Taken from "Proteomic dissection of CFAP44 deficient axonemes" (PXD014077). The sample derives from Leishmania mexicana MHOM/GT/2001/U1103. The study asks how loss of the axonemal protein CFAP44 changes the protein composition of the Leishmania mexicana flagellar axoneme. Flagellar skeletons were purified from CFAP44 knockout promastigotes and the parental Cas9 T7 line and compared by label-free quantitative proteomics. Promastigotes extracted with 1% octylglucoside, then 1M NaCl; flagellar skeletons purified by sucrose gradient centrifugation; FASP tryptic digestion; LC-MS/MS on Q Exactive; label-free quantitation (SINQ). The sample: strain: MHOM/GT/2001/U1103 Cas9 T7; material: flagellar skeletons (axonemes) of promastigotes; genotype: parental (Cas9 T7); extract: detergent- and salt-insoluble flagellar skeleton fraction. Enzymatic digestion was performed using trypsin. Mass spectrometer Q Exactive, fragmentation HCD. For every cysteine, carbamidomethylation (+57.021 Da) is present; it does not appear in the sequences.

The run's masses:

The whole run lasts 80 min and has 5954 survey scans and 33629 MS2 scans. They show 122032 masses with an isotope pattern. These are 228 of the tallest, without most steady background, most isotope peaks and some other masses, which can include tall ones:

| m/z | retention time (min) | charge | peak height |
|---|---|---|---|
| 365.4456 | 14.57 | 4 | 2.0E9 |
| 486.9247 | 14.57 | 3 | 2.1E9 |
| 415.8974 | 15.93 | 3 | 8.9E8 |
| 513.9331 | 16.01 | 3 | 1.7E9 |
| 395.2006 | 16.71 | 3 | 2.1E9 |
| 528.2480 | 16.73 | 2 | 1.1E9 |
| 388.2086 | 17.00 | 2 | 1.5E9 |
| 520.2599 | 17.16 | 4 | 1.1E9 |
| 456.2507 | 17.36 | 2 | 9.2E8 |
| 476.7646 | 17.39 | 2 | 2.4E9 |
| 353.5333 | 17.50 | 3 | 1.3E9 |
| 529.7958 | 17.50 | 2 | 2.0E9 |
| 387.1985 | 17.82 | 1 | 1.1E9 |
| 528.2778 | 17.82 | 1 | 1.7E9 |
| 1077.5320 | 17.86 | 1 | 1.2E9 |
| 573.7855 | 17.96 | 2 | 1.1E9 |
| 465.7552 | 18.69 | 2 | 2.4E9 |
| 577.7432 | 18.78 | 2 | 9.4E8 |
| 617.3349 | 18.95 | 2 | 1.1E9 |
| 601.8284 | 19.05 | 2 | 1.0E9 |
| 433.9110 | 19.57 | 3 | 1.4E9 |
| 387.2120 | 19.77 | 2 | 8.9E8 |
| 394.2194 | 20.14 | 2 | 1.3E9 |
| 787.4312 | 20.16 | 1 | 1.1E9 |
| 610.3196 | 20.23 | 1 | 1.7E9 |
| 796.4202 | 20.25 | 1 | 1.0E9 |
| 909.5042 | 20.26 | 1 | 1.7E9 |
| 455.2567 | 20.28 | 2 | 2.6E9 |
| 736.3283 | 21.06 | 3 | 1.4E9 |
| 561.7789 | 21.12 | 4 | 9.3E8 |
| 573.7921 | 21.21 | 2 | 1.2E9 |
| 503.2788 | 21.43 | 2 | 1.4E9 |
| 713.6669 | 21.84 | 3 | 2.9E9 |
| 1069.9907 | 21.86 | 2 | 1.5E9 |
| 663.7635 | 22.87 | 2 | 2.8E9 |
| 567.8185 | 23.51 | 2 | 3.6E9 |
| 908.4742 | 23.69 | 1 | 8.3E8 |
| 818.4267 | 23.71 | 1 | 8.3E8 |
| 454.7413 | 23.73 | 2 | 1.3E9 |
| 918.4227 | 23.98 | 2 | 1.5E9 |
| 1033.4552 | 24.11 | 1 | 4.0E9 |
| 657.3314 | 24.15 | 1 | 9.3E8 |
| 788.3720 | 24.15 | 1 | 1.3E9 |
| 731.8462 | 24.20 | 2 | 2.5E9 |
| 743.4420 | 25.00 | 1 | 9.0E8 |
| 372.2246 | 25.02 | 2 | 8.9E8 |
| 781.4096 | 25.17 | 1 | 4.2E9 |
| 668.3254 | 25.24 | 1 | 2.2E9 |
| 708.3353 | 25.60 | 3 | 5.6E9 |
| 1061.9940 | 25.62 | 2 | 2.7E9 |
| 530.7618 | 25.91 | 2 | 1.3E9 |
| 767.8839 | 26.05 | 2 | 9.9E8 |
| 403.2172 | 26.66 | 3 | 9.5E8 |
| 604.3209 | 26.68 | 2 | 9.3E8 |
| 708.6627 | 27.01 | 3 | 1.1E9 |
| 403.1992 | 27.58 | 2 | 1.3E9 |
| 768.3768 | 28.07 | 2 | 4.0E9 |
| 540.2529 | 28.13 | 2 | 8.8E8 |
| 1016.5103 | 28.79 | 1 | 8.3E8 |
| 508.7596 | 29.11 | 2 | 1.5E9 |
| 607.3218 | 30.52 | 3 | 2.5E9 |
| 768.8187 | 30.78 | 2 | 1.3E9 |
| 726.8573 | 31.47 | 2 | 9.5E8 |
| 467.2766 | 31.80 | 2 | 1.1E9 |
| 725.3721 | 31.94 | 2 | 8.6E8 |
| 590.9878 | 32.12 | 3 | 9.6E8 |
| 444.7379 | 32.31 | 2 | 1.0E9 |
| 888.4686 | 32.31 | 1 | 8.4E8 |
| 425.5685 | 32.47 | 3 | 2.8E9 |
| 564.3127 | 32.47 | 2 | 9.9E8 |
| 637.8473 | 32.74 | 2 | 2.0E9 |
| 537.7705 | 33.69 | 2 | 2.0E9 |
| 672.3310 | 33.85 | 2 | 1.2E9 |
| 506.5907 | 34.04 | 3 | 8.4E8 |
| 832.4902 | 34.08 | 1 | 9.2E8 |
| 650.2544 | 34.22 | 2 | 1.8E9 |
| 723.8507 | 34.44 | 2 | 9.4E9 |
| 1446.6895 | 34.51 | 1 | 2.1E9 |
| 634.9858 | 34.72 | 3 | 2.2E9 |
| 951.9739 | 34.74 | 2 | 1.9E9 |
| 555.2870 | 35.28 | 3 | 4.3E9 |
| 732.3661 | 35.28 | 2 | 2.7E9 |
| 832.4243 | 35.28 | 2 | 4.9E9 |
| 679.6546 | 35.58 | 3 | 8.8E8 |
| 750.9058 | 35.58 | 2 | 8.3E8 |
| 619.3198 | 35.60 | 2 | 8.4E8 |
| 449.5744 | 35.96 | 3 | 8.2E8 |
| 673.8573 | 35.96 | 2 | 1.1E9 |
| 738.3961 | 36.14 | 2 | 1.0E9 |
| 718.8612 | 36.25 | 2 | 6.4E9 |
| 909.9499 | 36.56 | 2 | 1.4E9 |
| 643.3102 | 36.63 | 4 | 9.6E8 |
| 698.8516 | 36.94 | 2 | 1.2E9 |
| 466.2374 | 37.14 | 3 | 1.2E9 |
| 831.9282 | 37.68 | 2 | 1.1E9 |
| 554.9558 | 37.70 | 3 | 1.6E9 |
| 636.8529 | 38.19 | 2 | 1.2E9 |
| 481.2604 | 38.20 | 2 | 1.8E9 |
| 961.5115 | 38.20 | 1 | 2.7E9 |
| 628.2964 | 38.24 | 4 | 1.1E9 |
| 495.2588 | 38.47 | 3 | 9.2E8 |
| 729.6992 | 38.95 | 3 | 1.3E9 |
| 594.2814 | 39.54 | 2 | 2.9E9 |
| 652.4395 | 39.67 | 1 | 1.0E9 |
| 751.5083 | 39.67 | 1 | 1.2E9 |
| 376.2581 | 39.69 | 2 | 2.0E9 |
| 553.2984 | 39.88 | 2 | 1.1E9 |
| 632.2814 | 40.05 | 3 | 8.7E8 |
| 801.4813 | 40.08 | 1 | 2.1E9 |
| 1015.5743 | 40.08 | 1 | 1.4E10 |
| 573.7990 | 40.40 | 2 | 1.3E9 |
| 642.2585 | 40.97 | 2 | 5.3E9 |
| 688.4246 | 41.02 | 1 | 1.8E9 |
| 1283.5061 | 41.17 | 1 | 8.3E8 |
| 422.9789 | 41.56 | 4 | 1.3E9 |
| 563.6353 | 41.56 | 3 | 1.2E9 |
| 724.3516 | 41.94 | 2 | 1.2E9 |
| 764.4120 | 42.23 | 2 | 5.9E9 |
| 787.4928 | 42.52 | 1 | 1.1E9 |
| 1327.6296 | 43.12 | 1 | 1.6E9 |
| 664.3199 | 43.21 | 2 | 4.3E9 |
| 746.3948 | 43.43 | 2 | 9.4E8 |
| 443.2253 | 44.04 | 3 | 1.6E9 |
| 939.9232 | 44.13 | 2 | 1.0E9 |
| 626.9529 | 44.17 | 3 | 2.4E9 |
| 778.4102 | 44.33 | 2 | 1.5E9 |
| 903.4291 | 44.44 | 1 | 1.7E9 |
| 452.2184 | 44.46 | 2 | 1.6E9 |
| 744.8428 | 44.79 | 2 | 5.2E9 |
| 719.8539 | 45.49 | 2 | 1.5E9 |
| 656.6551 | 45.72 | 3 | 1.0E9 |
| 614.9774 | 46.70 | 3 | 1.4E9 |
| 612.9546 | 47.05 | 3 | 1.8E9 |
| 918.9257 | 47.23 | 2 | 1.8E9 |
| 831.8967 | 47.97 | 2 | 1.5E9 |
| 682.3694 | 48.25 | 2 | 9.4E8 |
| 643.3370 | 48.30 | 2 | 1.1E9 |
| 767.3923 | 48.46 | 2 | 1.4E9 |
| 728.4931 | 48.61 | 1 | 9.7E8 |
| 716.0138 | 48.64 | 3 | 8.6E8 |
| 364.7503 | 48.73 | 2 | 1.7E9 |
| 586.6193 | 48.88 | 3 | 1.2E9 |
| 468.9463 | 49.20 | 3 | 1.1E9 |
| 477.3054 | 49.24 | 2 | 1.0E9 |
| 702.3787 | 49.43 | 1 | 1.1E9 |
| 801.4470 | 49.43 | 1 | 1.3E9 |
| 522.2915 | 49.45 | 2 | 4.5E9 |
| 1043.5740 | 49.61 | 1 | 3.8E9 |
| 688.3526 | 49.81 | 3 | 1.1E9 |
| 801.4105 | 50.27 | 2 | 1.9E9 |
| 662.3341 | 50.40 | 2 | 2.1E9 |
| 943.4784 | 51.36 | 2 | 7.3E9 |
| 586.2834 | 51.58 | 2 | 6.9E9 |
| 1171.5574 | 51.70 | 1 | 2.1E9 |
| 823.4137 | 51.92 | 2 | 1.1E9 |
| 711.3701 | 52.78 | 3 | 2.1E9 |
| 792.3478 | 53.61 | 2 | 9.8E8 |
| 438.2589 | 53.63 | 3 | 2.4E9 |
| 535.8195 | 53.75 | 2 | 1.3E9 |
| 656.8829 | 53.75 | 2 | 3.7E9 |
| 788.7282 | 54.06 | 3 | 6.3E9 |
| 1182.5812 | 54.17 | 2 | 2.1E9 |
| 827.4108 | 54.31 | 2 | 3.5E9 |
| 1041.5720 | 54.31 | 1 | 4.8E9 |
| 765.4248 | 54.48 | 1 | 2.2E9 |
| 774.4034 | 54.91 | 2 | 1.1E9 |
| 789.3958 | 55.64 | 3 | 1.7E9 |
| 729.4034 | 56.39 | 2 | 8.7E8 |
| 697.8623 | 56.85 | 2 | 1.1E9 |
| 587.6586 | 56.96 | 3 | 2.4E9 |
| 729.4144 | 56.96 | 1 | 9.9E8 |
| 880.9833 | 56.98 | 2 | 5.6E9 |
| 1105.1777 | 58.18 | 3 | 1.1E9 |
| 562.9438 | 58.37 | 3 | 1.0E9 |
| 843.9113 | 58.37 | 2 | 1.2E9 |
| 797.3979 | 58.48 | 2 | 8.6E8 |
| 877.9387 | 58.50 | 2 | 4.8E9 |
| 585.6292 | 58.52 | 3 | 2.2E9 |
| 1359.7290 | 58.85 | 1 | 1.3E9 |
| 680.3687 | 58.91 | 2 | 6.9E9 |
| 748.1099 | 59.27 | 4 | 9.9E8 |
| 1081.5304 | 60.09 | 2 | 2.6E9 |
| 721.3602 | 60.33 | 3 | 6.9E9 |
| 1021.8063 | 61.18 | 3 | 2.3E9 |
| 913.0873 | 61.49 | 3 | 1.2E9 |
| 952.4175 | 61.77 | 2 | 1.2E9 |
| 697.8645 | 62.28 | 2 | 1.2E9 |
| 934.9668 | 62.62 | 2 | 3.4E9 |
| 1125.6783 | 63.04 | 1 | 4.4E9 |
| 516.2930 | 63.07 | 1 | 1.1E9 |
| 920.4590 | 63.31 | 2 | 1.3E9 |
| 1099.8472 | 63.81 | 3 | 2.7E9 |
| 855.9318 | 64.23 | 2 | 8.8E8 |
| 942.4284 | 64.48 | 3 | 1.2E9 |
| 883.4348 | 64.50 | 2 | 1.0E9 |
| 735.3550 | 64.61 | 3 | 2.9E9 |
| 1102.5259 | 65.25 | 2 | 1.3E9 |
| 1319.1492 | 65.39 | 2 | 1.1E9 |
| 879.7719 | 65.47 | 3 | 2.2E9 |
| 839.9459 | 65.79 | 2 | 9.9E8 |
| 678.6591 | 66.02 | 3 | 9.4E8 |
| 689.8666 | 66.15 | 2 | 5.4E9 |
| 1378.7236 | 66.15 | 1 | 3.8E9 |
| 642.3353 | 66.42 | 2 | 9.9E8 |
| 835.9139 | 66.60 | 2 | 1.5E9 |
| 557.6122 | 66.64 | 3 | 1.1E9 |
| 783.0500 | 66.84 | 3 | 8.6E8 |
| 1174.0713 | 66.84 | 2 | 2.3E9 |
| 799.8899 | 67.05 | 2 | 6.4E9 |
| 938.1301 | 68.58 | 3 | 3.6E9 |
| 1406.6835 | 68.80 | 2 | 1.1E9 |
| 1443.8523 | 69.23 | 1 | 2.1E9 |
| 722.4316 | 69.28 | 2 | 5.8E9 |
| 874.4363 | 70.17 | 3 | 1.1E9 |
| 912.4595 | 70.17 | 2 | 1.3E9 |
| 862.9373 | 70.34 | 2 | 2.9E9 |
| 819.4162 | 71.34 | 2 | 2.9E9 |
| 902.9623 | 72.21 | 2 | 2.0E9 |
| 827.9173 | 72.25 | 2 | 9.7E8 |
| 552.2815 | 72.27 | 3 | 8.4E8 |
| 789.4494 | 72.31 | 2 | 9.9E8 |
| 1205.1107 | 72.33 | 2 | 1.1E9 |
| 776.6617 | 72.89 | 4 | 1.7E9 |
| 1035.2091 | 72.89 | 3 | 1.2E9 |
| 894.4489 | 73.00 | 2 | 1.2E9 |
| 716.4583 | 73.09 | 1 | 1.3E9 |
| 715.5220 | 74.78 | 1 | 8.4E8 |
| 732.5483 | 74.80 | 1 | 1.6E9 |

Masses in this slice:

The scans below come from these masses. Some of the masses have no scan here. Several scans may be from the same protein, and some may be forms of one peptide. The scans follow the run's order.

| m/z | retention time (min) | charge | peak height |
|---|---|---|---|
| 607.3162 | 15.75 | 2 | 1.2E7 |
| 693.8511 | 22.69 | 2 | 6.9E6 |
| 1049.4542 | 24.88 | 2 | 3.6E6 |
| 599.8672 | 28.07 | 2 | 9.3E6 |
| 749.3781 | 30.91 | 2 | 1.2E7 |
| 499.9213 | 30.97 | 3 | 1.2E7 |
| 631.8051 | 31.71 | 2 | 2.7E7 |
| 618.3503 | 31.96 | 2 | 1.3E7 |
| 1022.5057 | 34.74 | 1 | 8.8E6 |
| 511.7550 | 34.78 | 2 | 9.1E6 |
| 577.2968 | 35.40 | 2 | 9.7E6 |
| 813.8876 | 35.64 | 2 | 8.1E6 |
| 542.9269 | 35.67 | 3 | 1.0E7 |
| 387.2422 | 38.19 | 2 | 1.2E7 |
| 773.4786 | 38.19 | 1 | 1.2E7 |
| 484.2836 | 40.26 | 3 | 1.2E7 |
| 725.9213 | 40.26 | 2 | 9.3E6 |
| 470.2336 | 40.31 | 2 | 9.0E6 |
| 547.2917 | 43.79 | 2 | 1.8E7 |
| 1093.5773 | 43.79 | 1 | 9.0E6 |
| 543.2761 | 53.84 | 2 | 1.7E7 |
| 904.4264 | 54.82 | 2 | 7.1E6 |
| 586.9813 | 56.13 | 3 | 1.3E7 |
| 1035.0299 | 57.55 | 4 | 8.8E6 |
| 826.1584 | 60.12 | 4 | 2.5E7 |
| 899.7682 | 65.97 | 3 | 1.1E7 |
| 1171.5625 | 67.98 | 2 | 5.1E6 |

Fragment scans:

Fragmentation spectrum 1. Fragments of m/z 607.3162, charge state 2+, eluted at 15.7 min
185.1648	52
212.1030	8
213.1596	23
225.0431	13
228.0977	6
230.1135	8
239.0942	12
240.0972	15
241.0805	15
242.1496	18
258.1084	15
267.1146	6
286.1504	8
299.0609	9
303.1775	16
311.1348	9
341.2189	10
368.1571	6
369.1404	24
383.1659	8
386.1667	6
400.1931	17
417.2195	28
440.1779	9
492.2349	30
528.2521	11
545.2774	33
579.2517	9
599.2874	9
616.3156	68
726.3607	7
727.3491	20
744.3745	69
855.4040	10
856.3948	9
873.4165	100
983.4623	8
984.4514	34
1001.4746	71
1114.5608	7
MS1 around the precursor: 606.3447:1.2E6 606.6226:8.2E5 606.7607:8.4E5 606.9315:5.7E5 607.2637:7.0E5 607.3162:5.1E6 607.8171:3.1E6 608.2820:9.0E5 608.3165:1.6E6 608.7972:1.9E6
Best match: VLQEQAQNQR
Assignment confidence: 0.99
From: Uncharacterized protein (LMXM_34_4600, E9B6Y9)
Peak annotations:
185.1648	52	a2
212.1030	8	?
213.1596	23	b2
225.0431	13	?
228.0977	6	?
230.1135	8	internal-QE-CO
239.0942	12	?
240.0972	15	internal-QE-H2O
241.0805	15	?
242.1496	18	internal-LQ
258.1084	15	internal-QE
267.1146	6	?
286.1504	8	y2-NH3
299.0609	9	?
303.1775	16	y2
311.1348	9	?
341.2189	10	b3
368.1571	6	internal-QEQ-H2O
369.1404	24	?
383.1659	8	?
386.1667	6	internal-QEQ
400.1931	17	y3-NH3
417.2195	28	y3
440.1779	9	?
492.2349	30	y8-H2O^2+
528.2521	11	y4-NH3
545.2774	33	y4
579.2517	9	?
599.2874	9	y5-NH3
616.3156	68	y5
726.3607	7	?
727.3491	20	y6-NH3
744.3745	69	y6
855.4040	10	y7-H2O
856.3948	9	y7-NH3
873.4165	100	y7
983.4623	8	y8-H2O
984.4514	34	y8-NH3
1001.4746	71	y8
1114.5608	7	y9

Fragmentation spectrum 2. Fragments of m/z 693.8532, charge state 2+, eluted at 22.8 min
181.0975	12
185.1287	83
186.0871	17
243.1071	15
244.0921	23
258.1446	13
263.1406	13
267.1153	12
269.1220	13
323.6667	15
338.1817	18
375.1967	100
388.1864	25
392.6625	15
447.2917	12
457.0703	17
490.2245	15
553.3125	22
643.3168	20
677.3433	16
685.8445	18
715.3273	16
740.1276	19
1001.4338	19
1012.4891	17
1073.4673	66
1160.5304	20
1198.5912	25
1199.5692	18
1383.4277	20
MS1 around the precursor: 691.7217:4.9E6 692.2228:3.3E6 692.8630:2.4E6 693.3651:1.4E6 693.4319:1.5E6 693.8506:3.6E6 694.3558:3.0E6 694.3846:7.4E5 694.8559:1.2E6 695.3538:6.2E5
Best match: LAIAQDERDAER
Assignment confidence: 0.80
From: Uncharacterized protein (LMXM_34_4600, E9B6Y9), if the peptide is right
Peak annotations:
181.0975	12	?
185.1287	83	b2
186.0871	17	?
243.1071	15	?
244.0921	23	?
258.1446	13	?
263.1406	13	?
267.1153	12	?
269.1220	13	?
323.6667	15	?
338.1817	18	?
375.1967	100	y3
388.1864	25	y6^2+
392.6625	15	?
447.2917	12	?
457.0703	17	?
490.2245	15	y4
553.3125	22	?
643.3168	20	?
677.3433	16	?
685.8445	18	?
715.3273	16	?
740.1276	19	?
1001.4338	19	y8-NH3
1012.4891	17	b9
1073.4673	66	?
1160.5304	20	?
1198.5912	25	?
1199.5692	18	?
1383.4277	20	?

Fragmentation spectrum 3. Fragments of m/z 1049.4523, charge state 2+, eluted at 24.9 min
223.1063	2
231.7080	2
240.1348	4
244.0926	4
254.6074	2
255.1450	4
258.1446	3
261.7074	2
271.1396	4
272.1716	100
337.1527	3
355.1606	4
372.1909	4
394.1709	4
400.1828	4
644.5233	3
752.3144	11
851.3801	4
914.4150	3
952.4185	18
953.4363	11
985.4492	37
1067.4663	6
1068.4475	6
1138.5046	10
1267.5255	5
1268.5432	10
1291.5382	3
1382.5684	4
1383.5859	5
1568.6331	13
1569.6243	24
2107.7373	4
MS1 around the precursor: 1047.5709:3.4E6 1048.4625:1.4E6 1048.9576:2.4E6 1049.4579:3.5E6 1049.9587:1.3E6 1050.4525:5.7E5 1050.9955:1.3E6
Best match: VGNEKGEDEADTVGCCSLR as its M+2 isotope
Assignment confidence: 0.99
From: DNA topoisomerase I (LMXM_33_3440, E9B5D3)
Peak annotations:
223.1063	2	?
231.7080	2	?
240.1348	4	internal-TVG-H2O
244.0926	4	?
254.6074	2	?
255.1450	4	?
258.1446	3	internal-TVG
261.7074	2	?
271.1396	4	b3
272.1716	100	?
337.1527	3	?
355.1606	4	?
372.1909	4	?
394.1709	4	?
400.1828	4	b4
644.5233	3	?
752.3144	11	y6
851.3801	4	y7
914.4150	3	?
952.4185	18	y8
953.4363	11	?
985.4492	37	?
1067.4663	6	y9
1068.4475	6	?
1138.5046	10	y10
1267.5255	5	y11
1268.5432	10	?
1291.5382	3	?
1382.5684	4	y12
1383.5859	5	b14-H2O
1568.6331	13	y14
1569.6243	24	y14 isotope
2107.7373	4	?

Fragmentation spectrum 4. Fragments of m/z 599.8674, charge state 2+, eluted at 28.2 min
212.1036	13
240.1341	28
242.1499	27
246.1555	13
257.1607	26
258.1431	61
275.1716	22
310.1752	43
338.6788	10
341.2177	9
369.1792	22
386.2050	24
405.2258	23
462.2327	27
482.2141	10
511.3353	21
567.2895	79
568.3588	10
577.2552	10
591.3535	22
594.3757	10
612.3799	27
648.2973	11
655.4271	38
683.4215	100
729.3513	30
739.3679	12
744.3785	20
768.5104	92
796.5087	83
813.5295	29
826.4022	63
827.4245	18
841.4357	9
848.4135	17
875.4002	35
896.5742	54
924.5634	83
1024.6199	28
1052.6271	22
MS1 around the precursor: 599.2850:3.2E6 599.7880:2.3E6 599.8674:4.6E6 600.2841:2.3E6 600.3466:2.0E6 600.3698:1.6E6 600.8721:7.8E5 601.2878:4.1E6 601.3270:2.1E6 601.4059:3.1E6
Best match: RLLQTALQQK
Assignment confidence: 0.99
From: Uncharacterized protein (LMXM_34_4600, E9B6Y9)
Peak annotations:
212.1036	13	?
240.1341	28	?
242.1499	27	?
246.1555	13	?
257.1607	26	y2-H2O
258.1431	61	y2-NH3
275.1716	22	y2
310.1752	43	?
338.6788	10	?
341.2177	9	?
369.1792	22	?
386.2050	24	y3-NH3
405.2258	23	?
462.2327	27	?
482.2141	10	?
511.3353	21	b4
567.2895	79	?
568.3588	10	?
577.2552	10	?
591.3535	22	prec-NH3^2+
594.3757	10	b5-H2O
612.3799	27	b5
648.2973	11	?
655.4271	38	a6
683.4215	100	b6
729.3513	30	?
739.3679	12	?
744.3785	20	?
768.5104	92	a7
796.5087	83	b7
813.5295	29	?
826.4022	63	?
827.4245	18	?
841.4357	9	?
848.4135	17	?
875.4002	35	?
896.5742	54	a8
924.5634	83	b8
1024.6199	28	y9-H2O
1052.6271	22	b9

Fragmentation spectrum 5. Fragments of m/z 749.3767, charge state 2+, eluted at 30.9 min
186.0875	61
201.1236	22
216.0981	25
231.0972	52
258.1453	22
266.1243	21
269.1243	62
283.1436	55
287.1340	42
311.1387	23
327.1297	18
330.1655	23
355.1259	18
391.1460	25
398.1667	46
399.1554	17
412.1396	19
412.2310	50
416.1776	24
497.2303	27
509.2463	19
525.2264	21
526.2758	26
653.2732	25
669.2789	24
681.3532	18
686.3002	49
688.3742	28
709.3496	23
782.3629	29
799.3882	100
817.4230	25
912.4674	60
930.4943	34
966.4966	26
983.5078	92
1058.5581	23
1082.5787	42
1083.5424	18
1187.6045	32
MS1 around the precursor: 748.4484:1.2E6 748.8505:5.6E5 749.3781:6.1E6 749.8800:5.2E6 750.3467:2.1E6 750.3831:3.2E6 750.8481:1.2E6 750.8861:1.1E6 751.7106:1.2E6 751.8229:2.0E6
Best match: ANTEVAILCNHQK
Assignment confidence: 0.99
From: DNA topoisomerase I (LMXM_33_3440, E9B5D3)
Peak annotations:
186.0875	61	b2
201.1236	22	?
216.0981	25	internal-NT
231.0972	52	internal-TE
258.1453	22	y2-NH3
266.1243	21	internal-HQ
269.1243	62	b3-H2O
283.1436	55	?
287.1340	42	b3
311.1387	23	?
327.1297	18	?
330.1655	23	internal-TEV
355.1259	18	?
391.1460	25	?
398.1667	46	b4-H2O
399.1554	17	b4-NH3
412.1396	19	internal-CNH
412.2310	50	y3
416.1776	24	b4
497.2303	27	b5-H2O
509.2463	19	y4-NH3
525.2264	21	internal-LCNH
526.2758	26	y4
653.2732	25	?
669.2789	24	y5-NH3
681.3532	18	b7-H2O
686.3002	49	y5
688.3742	28	?
709.3496	23	?
782.3629	29	y6-NH3
799.3882	100	y6
817.4230	25	?
912.4674	60	y7
930.4943	34	?
966.4966	26	?
983.5078	92	y8
1058.5581	23	?
1082.5787	42	y9
1083.5424	18	?
1187.6045	32	?

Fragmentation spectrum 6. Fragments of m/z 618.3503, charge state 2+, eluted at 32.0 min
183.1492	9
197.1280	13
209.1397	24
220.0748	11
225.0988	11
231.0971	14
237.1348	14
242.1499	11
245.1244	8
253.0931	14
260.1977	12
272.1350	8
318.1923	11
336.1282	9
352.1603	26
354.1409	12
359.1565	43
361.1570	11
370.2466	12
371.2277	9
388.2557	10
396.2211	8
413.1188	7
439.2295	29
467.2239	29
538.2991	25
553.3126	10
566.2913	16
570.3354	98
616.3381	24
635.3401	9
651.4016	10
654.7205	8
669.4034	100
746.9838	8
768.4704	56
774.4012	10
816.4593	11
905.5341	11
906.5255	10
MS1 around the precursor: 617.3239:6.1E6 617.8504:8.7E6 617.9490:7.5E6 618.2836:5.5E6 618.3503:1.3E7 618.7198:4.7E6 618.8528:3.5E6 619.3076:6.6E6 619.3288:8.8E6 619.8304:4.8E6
Best match: no peptide assigned

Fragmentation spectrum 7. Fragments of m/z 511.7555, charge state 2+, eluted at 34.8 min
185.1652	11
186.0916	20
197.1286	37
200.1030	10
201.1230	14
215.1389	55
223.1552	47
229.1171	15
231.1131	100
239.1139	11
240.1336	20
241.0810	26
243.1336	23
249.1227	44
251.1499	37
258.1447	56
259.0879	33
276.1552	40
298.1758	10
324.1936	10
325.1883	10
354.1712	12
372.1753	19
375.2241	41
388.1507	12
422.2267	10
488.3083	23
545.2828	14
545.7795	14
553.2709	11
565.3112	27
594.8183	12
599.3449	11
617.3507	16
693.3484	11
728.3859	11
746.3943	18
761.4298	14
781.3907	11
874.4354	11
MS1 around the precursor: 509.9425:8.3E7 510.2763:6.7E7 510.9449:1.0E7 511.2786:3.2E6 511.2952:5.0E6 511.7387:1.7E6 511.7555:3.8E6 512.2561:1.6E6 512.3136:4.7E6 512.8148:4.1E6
Best match: EFEEIVEK
Assignment confidence: 0.99
From: DNA topoisomerase I (LMXM_33_3440, E9B5D3)
Peak annotations:
185.1652	11	?
186.0916	20	?
197.1286	37	?
200.1030	10	?
201.1230	14	?
215.1389	55	?
223.1552	47	?
229.1171	15	?
231.1131	100	?
239.1139	11	?
240.1336	20	?
241.0810	26	?
243.1336	23	?
249.1227	44	a2
251.1499	37	?
258.1447	56	y2-H2O
259.0879	33	?
276.1552	40	y2
298.1758	10	?
324.1936	10	?
325.1883	10	?
354.1712	12	?
372.1753	19	internal-EEI
375.2241	41	y3
388.1507	12	b3-H2O
422.2267	10	?
488.3083	23	y4
545.2828	14	?
545.7795	14	?
553.2709	11	?
565.3112	27	?
594.8183	12	?
599.3449	11	y5-H2O
617.3507	16	y5
693.3484	11	?
728.3859	11	y6-H2O
746.3943	18	y6
761.4298	14	?
781.3907	11	?
874.4354	11	?

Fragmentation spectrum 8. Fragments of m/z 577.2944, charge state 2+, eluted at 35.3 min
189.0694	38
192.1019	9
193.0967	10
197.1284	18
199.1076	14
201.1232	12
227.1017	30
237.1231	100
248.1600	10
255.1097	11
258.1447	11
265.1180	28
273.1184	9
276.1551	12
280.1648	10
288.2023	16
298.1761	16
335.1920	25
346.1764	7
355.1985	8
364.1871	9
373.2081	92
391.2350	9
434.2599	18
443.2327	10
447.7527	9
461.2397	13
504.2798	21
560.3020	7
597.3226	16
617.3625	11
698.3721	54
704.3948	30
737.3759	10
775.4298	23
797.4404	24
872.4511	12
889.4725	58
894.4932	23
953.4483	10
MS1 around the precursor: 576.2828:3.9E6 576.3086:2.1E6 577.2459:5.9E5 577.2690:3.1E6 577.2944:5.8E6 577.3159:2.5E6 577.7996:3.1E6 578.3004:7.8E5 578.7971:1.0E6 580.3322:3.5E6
Best match: TYNASITLDR
Assignment confidence: 0.99
From: DNA topoisomerase I (LMXM_33_3440, E9B5D3)
Peak annotations:
189.0694	38	?
192.1019	9	?
193.0967	10	?
197.1284	18	?
199.1076	14	?
201.1232	12	?
227.1017	30	?
237.1231	100	a2
248.1600	10	?
255.1097	11	?
258.1447	11	?
265.1180	28	b2
273.1184	9	y2-NH3
276.1551	12	?
280.1648	10	?
288.2023	16	?
298.1761	16	?
335.1920	25	?
346.1764	7	?
355.1985	8	?
364.1871	9	?
373.2081	92	internal-ASIT
391.2350	9	?
434.2599	18	?
443.2327	10	?
447.7527	9	?
461.2397	13	?
504.2798	21	y4
560.3020	7	?
597.3226	16	?
617.3625	11	y5
698.3721	54	?
704.3948	30	y6
737.3759	10	?
775.4298	23	y7
797.4404	24	?
872.4511	12	y8-NH3
889.4725	58	y8
894.4932	23	?
953.4483	10	?

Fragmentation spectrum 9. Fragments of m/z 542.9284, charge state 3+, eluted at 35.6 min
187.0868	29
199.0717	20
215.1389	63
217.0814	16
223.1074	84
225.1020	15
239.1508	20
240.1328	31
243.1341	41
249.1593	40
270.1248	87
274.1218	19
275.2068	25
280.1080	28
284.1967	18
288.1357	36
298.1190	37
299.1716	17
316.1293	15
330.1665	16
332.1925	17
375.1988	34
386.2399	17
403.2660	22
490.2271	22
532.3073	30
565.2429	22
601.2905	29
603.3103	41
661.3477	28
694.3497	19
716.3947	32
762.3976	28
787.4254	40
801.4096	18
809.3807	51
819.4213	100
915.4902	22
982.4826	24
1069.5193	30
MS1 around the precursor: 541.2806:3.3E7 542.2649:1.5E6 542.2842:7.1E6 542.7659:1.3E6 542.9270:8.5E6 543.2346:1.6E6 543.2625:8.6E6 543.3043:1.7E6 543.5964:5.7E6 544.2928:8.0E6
Best match: EWLESYGTEEQKK
Assignment confidence: 0.99
From: DNA topoisomerase I (LMXM_33_3440, E9B5D3)
Peak annotations:
187.0868	29	?
199.0717	20	?
215.1389	63	?
217.0814	16	?
223.1074	84	?
225.1020	15	?
239.1508	20	?
240.1328	31	?
243.1341	41	?
249.1593	40	?
270.1248	87	?
274.1218	19	?
275.2068	25	y2
280.1080	28	?
284.1967	18	?
288.1357	36	a2
298.1190	37	b2-H2O
299.1716	17	?
316.1293	15	b2
330.1665	16	internal-LES
332.1925	17	?
375.1988	34	?
386.2399	17	y3-NH3
403.2660	22	y3
490.2271	22	?
532.3073	30	y4
565.2429	22	?
601.2905	29	?
603.3103	41	?
661.3477	28	y5
694.3497	19	?
716.3947	32	?
762.3976	28	y6
787.4254	40	?
801.4096	18	y7-H2O
809.3807	51	?
819.4213	100	y7
915.4902	22	?
982.4826	24	y8
1069.5193	30	y9

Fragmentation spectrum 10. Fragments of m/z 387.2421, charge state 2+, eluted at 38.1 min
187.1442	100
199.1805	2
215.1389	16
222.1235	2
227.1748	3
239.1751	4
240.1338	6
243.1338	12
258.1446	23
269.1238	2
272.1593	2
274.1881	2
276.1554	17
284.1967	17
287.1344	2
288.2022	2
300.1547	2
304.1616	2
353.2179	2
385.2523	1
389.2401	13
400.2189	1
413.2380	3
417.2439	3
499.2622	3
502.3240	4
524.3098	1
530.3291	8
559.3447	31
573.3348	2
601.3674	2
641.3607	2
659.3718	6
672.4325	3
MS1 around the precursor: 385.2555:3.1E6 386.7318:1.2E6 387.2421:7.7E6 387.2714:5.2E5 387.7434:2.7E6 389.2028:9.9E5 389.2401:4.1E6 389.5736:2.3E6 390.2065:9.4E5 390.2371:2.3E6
Best match: TIGLLEK
Assignment confidence: 0.99
From: DNA topoisomerase I (LMXM_33_3440, E9B5D3)
Peak annotations:
187.1442	100	a2
199.1805	2	internal-LL-CO
215.1389	16	b2
222.1235	2	?
227.1748	3	internal-LL
239.1751	4	?
240.1338	6	?
243.1338	12	internal-LE
258.1446	23	y2-H2O
269.1238	2	?
272.1593	2	b3
274.1881	2	?
276.1554	17	y2
284.1967	17	internal-IGL
287.1344	2	?
288.2022	2	?
300.1547	2	?
304.1616	2	?
353.2179	2	?
385.2523	1	?
389.2401	13	y3
400.2189	1	?
413.2380	3	internal-GLLE
417.2439	3	?
499.2622	3	?
502.3240	4	y4
524.3098	1	?
530.3291	8	?
559.3447	31	y5
573.3348	2	?
601.3674	2	?
641.3607	2	?
659.3718	6	?
672.4325	3	y6

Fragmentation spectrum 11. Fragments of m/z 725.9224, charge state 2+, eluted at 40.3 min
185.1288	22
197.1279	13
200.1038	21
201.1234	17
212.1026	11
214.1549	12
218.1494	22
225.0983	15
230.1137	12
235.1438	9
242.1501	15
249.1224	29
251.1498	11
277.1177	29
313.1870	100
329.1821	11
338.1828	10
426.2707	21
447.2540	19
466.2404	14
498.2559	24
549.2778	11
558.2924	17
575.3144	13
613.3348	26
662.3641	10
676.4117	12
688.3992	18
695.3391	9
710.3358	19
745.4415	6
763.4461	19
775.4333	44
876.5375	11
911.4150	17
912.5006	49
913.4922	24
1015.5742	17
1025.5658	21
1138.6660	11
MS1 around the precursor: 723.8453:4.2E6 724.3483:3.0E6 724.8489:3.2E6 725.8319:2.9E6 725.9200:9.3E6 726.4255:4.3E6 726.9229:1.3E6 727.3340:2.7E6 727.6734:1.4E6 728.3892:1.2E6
Best match: LAQLLHSIQTQAK
Assignment confidence: 0.99
From: Uncharacterized protein (LMXM_34_4600, E9B6Y9)
Peak annotations:
185.1288	22	b2
197.1279	13	?
200.1038	21	internal-AQ
201.1234	17	y2-NH3
212.1026	11	internal-QT-H2O
214.1549	12	internal-QL-CO
218.1494	22	y2
225.0983	15	internal-HS
230.1137	12	internal-QT
235.1438	9	?
242.1501	15	internal-QL
249.1224	29	?
251.1498	11	internal-LH
277.1177	29	?
313.1870	100	b3
329.1821	11	y3-NH3
338.1828	10	internal-LHS
426.2707	21	b4
447.2540	19	y4
466.2404	14	internal-HSIQ
498.2559	24	?
549.2778	11	?
558.2924	17	y5-NH3
575.3144	13	y5
613.3348	26	?
662.3641	10	?
676.4117	12	b6
688.3992	18	y6
695.3391	9	?
710.3358	19	?
745.4415	6	b7-H2O
763.4461	19	b7
775.4333	44	y7
876.5375	11	b8
911.4150	17	?
912.5006	49	y8
913.4922	24	?
1015.5742	17	?
1025.5658	21	y9
1138.6660	11	y10

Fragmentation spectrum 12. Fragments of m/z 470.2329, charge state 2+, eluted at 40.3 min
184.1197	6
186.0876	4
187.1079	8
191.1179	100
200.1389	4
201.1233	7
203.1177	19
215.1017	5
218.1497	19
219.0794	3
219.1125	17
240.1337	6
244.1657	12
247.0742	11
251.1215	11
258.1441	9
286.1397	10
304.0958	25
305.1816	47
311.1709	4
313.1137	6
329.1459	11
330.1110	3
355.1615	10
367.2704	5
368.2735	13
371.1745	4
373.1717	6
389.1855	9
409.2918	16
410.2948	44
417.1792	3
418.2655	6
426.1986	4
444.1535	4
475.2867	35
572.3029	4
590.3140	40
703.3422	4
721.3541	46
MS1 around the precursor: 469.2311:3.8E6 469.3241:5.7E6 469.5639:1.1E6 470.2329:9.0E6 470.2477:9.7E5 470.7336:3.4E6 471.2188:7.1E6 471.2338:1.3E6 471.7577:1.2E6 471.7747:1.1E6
Best match: AFMDGLSAK
Assignment confidence: 0.99
From: DNA topoisomerase I (LMXM_33_3440, E9B5D3)
Peak annotations:
184.1197	6	?
186.0876	4	?
187.1079	8	?
191.1179	100	a2
200.1389	4	y2-H2O
201.1233	7	y2-NH3
203.1177	19	?
215.1017	5	?
218.1497	19	y2
219.0794	3	internal-MD-CO
219.1125	17	b2
240.1337	6	internal-GLS-H2O
244.1657	12	?
247.0742	11	internal-MD
251.1215	11	?
258.1441	9	internal-GLS
286.1397	10	internal-DGL
304.0958	25	internal-MDG
305.1816	47	y3
311.1709	4	?
313.1137	6	?
329.1459	11	?
330.1110	3	?
355.1615	10	?
367.2704	5	?
368.2735	13	?
371.1745	4	?
373.1717	6	internal-DGLS
389.1855	9	?
409.2918	16	?
410.2948	44	?
417.1792	3	internal-MDGL
418.2655	6	y4
426.1986	4	y8-NH3^2+
444.1535	4	?
475.2867	35	y5
572.3029	4	y6-H2O
590.3140	40	y6
703.3422	4	y7-H2O
721.3541	46	y7

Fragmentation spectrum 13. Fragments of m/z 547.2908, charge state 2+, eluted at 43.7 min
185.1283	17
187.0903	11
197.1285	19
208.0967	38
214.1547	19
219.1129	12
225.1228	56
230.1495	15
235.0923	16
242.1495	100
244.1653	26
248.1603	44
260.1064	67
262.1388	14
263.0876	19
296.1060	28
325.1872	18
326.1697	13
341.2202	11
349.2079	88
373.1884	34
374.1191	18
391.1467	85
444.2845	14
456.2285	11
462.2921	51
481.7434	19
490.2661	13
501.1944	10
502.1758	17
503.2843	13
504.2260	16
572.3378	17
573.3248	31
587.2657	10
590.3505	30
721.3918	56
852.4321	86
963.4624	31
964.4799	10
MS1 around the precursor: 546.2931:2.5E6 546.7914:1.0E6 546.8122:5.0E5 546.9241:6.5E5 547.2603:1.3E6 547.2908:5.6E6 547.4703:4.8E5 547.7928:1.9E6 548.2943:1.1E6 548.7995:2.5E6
Best match: LQMMQLTTK
Assignment confidence: 0.99
From: DNA topoisomerase I (LMXM_33_3440, E9B5D3)
Peak annotations:
185.1283	17	?
187.0903	11	?
197.1285	19	?
208.0967	38	?
214.1547	19	a2
219.1129	12	?
225.1228	56	b2-NH3
230.1495	15	y2-H2O
235.0923	16	internal-MM-CO
242.1495	100	b2
244.1653	26	?
248.1603	44	y2
260.1064	67	internal-QM
262.1388	14	?
263.0876	19	internal-MM
296.1060	28	?
325.1872	18	?
326.1697	13	?
341.2202	11	?
349.2079	88	y3
373.1884	34	b3
374.1191	18	?
391.1467	85	internal-QMM
444.2845	14	y4-H2O
456.2285	11	?
462.2921	51	y4
481.7434	19	y8-H2O^2+
490.2661	13	?
501.1944	10	?
502.1758	17	?
503.2843	13	?
504.2260	16	b4
572.3378	17	y5-H2O
573.3248	31	y5-NH3
587.2657	10	?
590.3505	30	y5
721.3918	56	y6
852.4321	86	y7
963.4624	31	y8-NH3
964.4799	10	?

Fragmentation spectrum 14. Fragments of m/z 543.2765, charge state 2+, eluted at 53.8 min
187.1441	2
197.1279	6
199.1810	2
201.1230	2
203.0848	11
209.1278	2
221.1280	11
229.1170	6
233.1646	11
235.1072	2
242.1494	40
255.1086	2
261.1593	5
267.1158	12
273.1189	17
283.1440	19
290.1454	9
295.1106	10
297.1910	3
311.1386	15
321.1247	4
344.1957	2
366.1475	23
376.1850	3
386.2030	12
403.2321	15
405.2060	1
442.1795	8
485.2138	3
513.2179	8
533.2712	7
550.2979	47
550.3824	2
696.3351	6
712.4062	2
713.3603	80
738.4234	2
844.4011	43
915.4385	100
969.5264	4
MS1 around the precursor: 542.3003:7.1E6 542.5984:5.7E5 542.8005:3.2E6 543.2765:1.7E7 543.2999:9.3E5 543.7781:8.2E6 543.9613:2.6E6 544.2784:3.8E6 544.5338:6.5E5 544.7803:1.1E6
Best match: AVAMYFIDR
Assignment confidence: 0.99
From: DNA topoisomerase I (LMXM_33_3440, E9B5D3)
Peak annotations:
187.1441	2	?
197.1279	6	?
199.1810	2	?
201.1230	2	internal-ID-CO
203.0848	11	internal-AM
209.1278	2	?
221.1280	11	?
229.1170	6	internal-ID
233.1646	11	internal-FI-CO
235.1072	2	?
242.1494	40	b3
255.1086	2	?
261.1593	5	internal-FI
267.1158	12	internal-MY-CO
273.1189	17	y2-NH3
283.1440	19	internal-YF-CO
290.1454	9	y2
295.1106	10	internal-MY
297.1910	3	?
311.1386	15	internal-YF
321.1247	4	?
344.1957	2	?
366.1475	23	internal-AMY
376.1850	3	internal-FID
386.2030	12	y3-NH3
403.2321	15	y3
405.2060	1	?
442.1795	8	internal-MYF
485.2138	3	?
513.2179	8	internal-AMYF
533.2712	7	y4-NH3
550.2979	47	y4
550.3824	2	?
696.3351	6	y5-NH3
712.4062	2	?
713.3603	80	y5
738.4234	2	?
844.4011	43	y6
915.4385	100	y7
969.5264	4	?

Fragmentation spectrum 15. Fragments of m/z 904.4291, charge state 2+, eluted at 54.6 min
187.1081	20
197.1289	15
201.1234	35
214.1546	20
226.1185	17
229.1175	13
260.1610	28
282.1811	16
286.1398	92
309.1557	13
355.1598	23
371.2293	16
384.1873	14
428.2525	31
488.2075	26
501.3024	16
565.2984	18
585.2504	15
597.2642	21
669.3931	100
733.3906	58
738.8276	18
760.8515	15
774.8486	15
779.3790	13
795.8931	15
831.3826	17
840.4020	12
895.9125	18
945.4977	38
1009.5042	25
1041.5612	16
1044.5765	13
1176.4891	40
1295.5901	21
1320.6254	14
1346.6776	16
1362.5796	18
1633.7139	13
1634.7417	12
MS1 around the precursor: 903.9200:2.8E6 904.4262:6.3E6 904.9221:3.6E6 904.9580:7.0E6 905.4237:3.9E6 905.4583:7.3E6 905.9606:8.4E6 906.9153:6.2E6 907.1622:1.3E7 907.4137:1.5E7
Best match: SVEEAAREFLEEQDR
Assignment confidence: 0.60
From: DNA topoisomerase I (LMXM_33_3440, E9B5D3), if the peptide is right
Peak annotations:
187.1081	20	b2
197.1289	15	?
201.1234	35	?
214.1546	20	?
226.1185	17	?
229.1175	13	?
260.1610	28	?
282.1811	16	?
286.1398	92	?
309.1557	13	?
355.1598	23	?
371.2293	16	?
384.1873	14	?
428.2525	31	?
488.2075	26	?
501.3024	16	?
565.2984	18	?
585.2504	15	?
597.2642	21	?
669.3931	100	?
733.3906	58	?
738.8276	18	?
760.8515	15	?
774.8486	15	?
779.3790	13	?
795.8931	15	?
831.3826	17	?
840.4020	12	?
895.9125	18	prec-NH3^2+
945.4977	38	?
1009.5042	25	?
1041.5612	16	?
1044.5765	13	?
1176.4891	40	?
1295.5901	21	?
1320.6254	14	?
1346.6776	16	?
1362.5796	18	?
1633.7139	13	b14
1634.7417	12	?

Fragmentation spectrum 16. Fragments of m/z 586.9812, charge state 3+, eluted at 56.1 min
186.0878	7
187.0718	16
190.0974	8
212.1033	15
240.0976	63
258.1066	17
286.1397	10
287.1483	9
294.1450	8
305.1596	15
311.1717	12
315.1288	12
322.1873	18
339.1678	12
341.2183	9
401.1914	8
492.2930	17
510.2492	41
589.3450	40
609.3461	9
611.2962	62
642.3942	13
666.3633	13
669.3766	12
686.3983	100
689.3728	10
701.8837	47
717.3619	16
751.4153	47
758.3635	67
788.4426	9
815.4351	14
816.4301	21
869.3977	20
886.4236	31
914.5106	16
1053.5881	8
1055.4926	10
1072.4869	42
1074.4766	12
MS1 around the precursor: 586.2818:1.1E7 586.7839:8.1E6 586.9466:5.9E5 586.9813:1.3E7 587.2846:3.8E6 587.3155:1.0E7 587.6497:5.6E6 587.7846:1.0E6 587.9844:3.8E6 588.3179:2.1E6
Best match: EQVANFRVEPPGLFR
Assignment confidence: 0.99
From: DNA topoisomerase I (LMXM_33_3440, E9B5D3)
Peak annotations:
186.0878	7	internal-AN
187.0718	16	?
190.0974	8	?
212.1033	15	?
240.0976	63	b2-H2O
258.1066	17	b2
286.1397	10	?
287.1483	9	?
294.1450	8	?
305.1596	15	y2-NH3
311.1717	12	?
315.1288	12	?
322.1873	18	y2
339.1678	12	b3-H2O
341.2183	9	?
401.1914	8	?
492.2930	17	y4
510.2492	41	?
589.3450	40	y5
609.3461	9	y10^2+
611.2962	62	?
642.3942	13	?
666.3633	13	y11^2+
669.3766	12	y6-NH3
686.3983	100	y6
689.3728	10	?
701.8837	47	y12^2+
717.3619	16	?
751.4153	47	y13^2+
758.3635	67	?
788.4426	9	?
815.4351	14	y7
816.4301	21	?
869.3977	20	?
886.4236	31	?
914.5106	16	y8
1053.5881	8	y9-NH3
1055.4926	10	?
1072.4869	42	?
1074.4766	12	?
Probable co-eluting peptide: VGEQFTGMFR, 2+, precursor 586.28. Ions: b3 286.1397, y4 510.2492, y5 611.2962, y6 758.3635, y7 886.4236, y9 1072.4869

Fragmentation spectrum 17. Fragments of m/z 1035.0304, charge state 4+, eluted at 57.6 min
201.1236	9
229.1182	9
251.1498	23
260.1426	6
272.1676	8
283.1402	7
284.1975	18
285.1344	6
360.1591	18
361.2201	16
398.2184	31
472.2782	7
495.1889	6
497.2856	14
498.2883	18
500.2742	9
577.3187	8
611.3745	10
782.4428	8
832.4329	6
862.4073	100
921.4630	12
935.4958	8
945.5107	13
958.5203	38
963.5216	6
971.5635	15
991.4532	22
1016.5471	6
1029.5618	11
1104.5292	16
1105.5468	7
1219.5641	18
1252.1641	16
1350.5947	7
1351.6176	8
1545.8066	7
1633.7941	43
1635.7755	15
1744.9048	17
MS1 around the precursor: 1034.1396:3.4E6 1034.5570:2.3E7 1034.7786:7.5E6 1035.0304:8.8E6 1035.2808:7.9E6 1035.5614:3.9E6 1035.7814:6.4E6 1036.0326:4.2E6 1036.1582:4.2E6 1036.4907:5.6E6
Best match: no confident match

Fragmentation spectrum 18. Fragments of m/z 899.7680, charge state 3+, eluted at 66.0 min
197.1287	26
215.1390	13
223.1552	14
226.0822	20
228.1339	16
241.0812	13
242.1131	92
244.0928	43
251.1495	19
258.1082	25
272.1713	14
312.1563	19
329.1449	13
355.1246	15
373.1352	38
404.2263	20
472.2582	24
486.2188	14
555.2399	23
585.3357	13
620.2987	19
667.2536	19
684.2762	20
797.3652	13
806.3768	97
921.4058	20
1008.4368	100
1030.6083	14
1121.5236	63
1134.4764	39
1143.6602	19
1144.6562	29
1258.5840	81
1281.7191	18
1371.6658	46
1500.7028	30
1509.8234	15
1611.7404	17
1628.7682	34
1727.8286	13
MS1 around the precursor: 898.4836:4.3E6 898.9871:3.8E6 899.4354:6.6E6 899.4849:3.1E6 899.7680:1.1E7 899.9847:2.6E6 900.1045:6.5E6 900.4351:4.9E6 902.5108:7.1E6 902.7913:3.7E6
Best match: ADAAAAAMDASFSSETATATAAALPTRR as its M+1 isotope
Assignment confidence: 0.40
Peak annotations:
197.1287	26	?
215.1390	13	?
223.1552	14	?
226.0822	20	?
228.1339	16	?
241.0812	13	?
242.1131	92	?
244.0928	43	?
251.1495	19	?
258.1082	25	b3
272.1713	14	?
312.1563	19	?
329.1449	13	b4
355.1246	15	?
373.1352	38	?
404.2263	20	?
472.2582	24	?
486.2188	14	?
555.2399	23	?
585.3357	13	?
620.2987	19	?
667.2536	19	?
684.2762	20	?
797.3652	13	?
806.3768	97	?
921.4058	20	?
1008.4368	100	?
1030.6083	14	?
1121.5236	63	?
1134.4764	39	?
1143.6602	19	?
1144.6562	29	?
1258.5840	81	?
1281.7191	18	?
1371.6658	46	?
1500.7028	30	?
1509.8234	15	?
1611.7404	17	?
1628.7682	34	?
1727.8286	13	?

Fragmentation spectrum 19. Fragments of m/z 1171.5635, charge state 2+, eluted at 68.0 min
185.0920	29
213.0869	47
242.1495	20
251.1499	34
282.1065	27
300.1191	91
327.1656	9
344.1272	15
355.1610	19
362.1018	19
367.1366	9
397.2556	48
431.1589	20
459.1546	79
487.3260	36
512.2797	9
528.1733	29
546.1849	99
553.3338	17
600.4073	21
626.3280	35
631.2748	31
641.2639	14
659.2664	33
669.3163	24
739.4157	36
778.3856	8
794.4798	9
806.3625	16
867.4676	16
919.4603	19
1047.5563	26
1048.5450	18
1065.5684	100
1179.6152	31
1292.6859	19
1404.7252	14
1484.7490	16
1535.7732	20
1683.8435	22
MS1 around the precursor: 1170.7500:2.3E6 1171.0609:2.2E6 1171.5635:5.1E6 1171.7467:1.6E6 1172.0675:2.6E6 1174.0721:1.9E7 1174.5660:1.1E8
Best match: SPDMDIFDQLNPTQLNDHLK as its M+1 isotope
Assignment confidence: 0.99
From: DNA topoisomerase I (LMXM_33_3440, E9B5D3)
Peak annotations:
185.0920	29	b2
213.0869	47	internal-PD
242.1495	20	internal-QL
251.1499	34	internal-HL
282.1065	27	b3-H2O
300.1191	91	b3
327.1656	9	internal-PTQ
344.1272	15	internal-PDM
355.1610	19	?
362.1018	19	internal-DMD
367.1366	9	internal-NDH
397.2556	48	y3
431.1589	20	b4
459.1546	79	internal-PDMD
487.3260	36	?
512.2797	9	y4
528.1733	29	b5-H2O
546.1849	99	b5
553.3338	17	?
600.4073	21	?
626.3280	35	y5
631.2748	31	a6
641.2639	14	b6-H2O
659.2664	33	b6
669.3163	24	internal-PTQLND
739.4157	36	y6
778.3856	8	?
794.4798	9	?
806.3625	16	?
867.4676	16	y7
919.4603	19	?
1047.5563	26	y9-H2O
1048.5450	18	y9-NH3
1065.5684	100	y9
1179.6152	31	y10
1292.6859	19	y11
1404.7252	14	?
1484.7490	16	?
1535.7732	20	y13
1683.8435	22	?

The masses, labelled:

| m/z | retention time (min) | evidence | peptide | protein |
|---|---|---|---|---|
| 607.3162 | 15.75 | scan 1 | VLQEQAQNQR | Uncharacterized protein (E9B6Y9) |
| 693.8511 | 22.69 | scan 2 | LAIAQDERDAER (uncertain) | Uncharacterized protein (E9B6Y9), if the peptide is right |
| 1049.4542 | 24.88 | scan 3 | VGNEKGEDEADTVGCCSLR as its M+2 isotope | DNA topoisomerase I (E9B5D3) |
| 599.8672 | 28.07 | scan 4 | RLLQTALQQK | Uncharacterized protein (E9B6Y9) |
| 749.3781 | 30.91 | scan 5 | ANTEVAILCNHQK | DNA topoisomerase I (E9B5D3) |
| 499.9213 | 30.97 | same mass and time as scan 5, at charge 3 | ANTEVAILCNHQK | DNA topoisomerase I (E9B5D3) |
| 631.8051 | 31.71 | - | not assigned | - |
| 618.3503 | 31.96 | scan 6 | not assigned | - |
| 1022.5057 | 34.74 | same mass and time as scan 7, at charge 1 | EFEEIVEK | DNA topoisomerase I (E9B5D3) |
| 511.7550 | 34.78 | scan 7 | EFEEIVEK | DNA topoisomerase I (E9B5D3) |
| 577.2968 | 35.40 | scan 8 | TYNASITLDR | DNA topoisomerase I (E9B5D3) |
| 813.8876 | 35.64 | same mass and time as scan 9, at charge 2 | EWLESYGTEEQKK | DNA topoisomerase I (E9B5D3) |
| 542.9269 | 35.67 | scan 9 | EWLESYGTEEQKK | DNA topoisomerase I (E9B5D3) |
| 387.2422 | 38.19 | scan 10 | TIGLLEK | DNA topoisomerase I (E9B5D3) |
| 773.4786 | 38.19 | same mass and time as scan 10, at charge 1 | TIGLLEK | DNA topoisomerase I (E9B5D3) |
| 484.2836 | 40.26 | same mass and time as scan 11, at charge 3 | LAQLLHSIQTQAK | Uncharacterized protein (E9B6Y9) |
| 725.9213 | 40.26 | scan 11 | LAQLLHSIQTQAK | Uncharacterized protein (E9B6Y9) |
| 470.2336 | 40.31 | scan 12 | AFMDGLSAK | DNA topoisomerase I (E9B5D3) |
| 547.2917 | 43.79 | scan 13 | LQMMQLTTK | DNA topoisomerase I (E9B5D3) |
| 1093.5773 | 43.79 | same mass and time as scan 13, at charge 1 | LQMMQLTTK | DNA topoisomerase I (E9B5D3) |
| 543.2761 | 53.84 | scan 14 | AVAMYFIDR | DNA topoisomerase I (E9B5D3) |
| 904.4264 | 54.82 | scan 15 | SVEEAAREFLEEQDR (uncertain) | DNA topoisomerase I (E9B5D3), if the peptide is right |
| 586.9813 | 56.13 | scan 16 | EQVANFRVEPPGLFR | DNA topoisomerase I (E9B5D3) |
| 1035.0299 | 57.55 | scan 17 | not assigned | - |
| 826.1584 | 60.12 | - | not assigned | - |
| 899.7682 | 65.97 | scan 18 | ADAAAAAMDASFSSETATATAAALPTRR as its M+1 isotope (only a guess) | - |
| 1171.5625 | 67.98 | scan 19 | SPDMDIFDQLNPTQLNDHLK as its M+1 isotope | DNA topoisomerase I (E9B5D3) |

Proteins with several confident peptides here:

- Scans 1, 4 and 11: 3 peptides of Uncharacterized protein (LMXM_34_4600, E9B6Y9). These scans cover residues 128-137, 188-200 and 315-324 of its 512 residues. Scan 2 may belong here too.
- Scans 3, 5, 7, 8, 9, 10, 12, 13, 14, 16 and 19: 11 peptides of DNA topoisomerase I (LMXM_33_3440, E9B5D3). These scans cover residues 174-188, 302-310, 315-333, 379-407, 411-420, 443-455, 463-471, 478-484 and 511-531 of its 637 residues. Scan 15 may belong here too.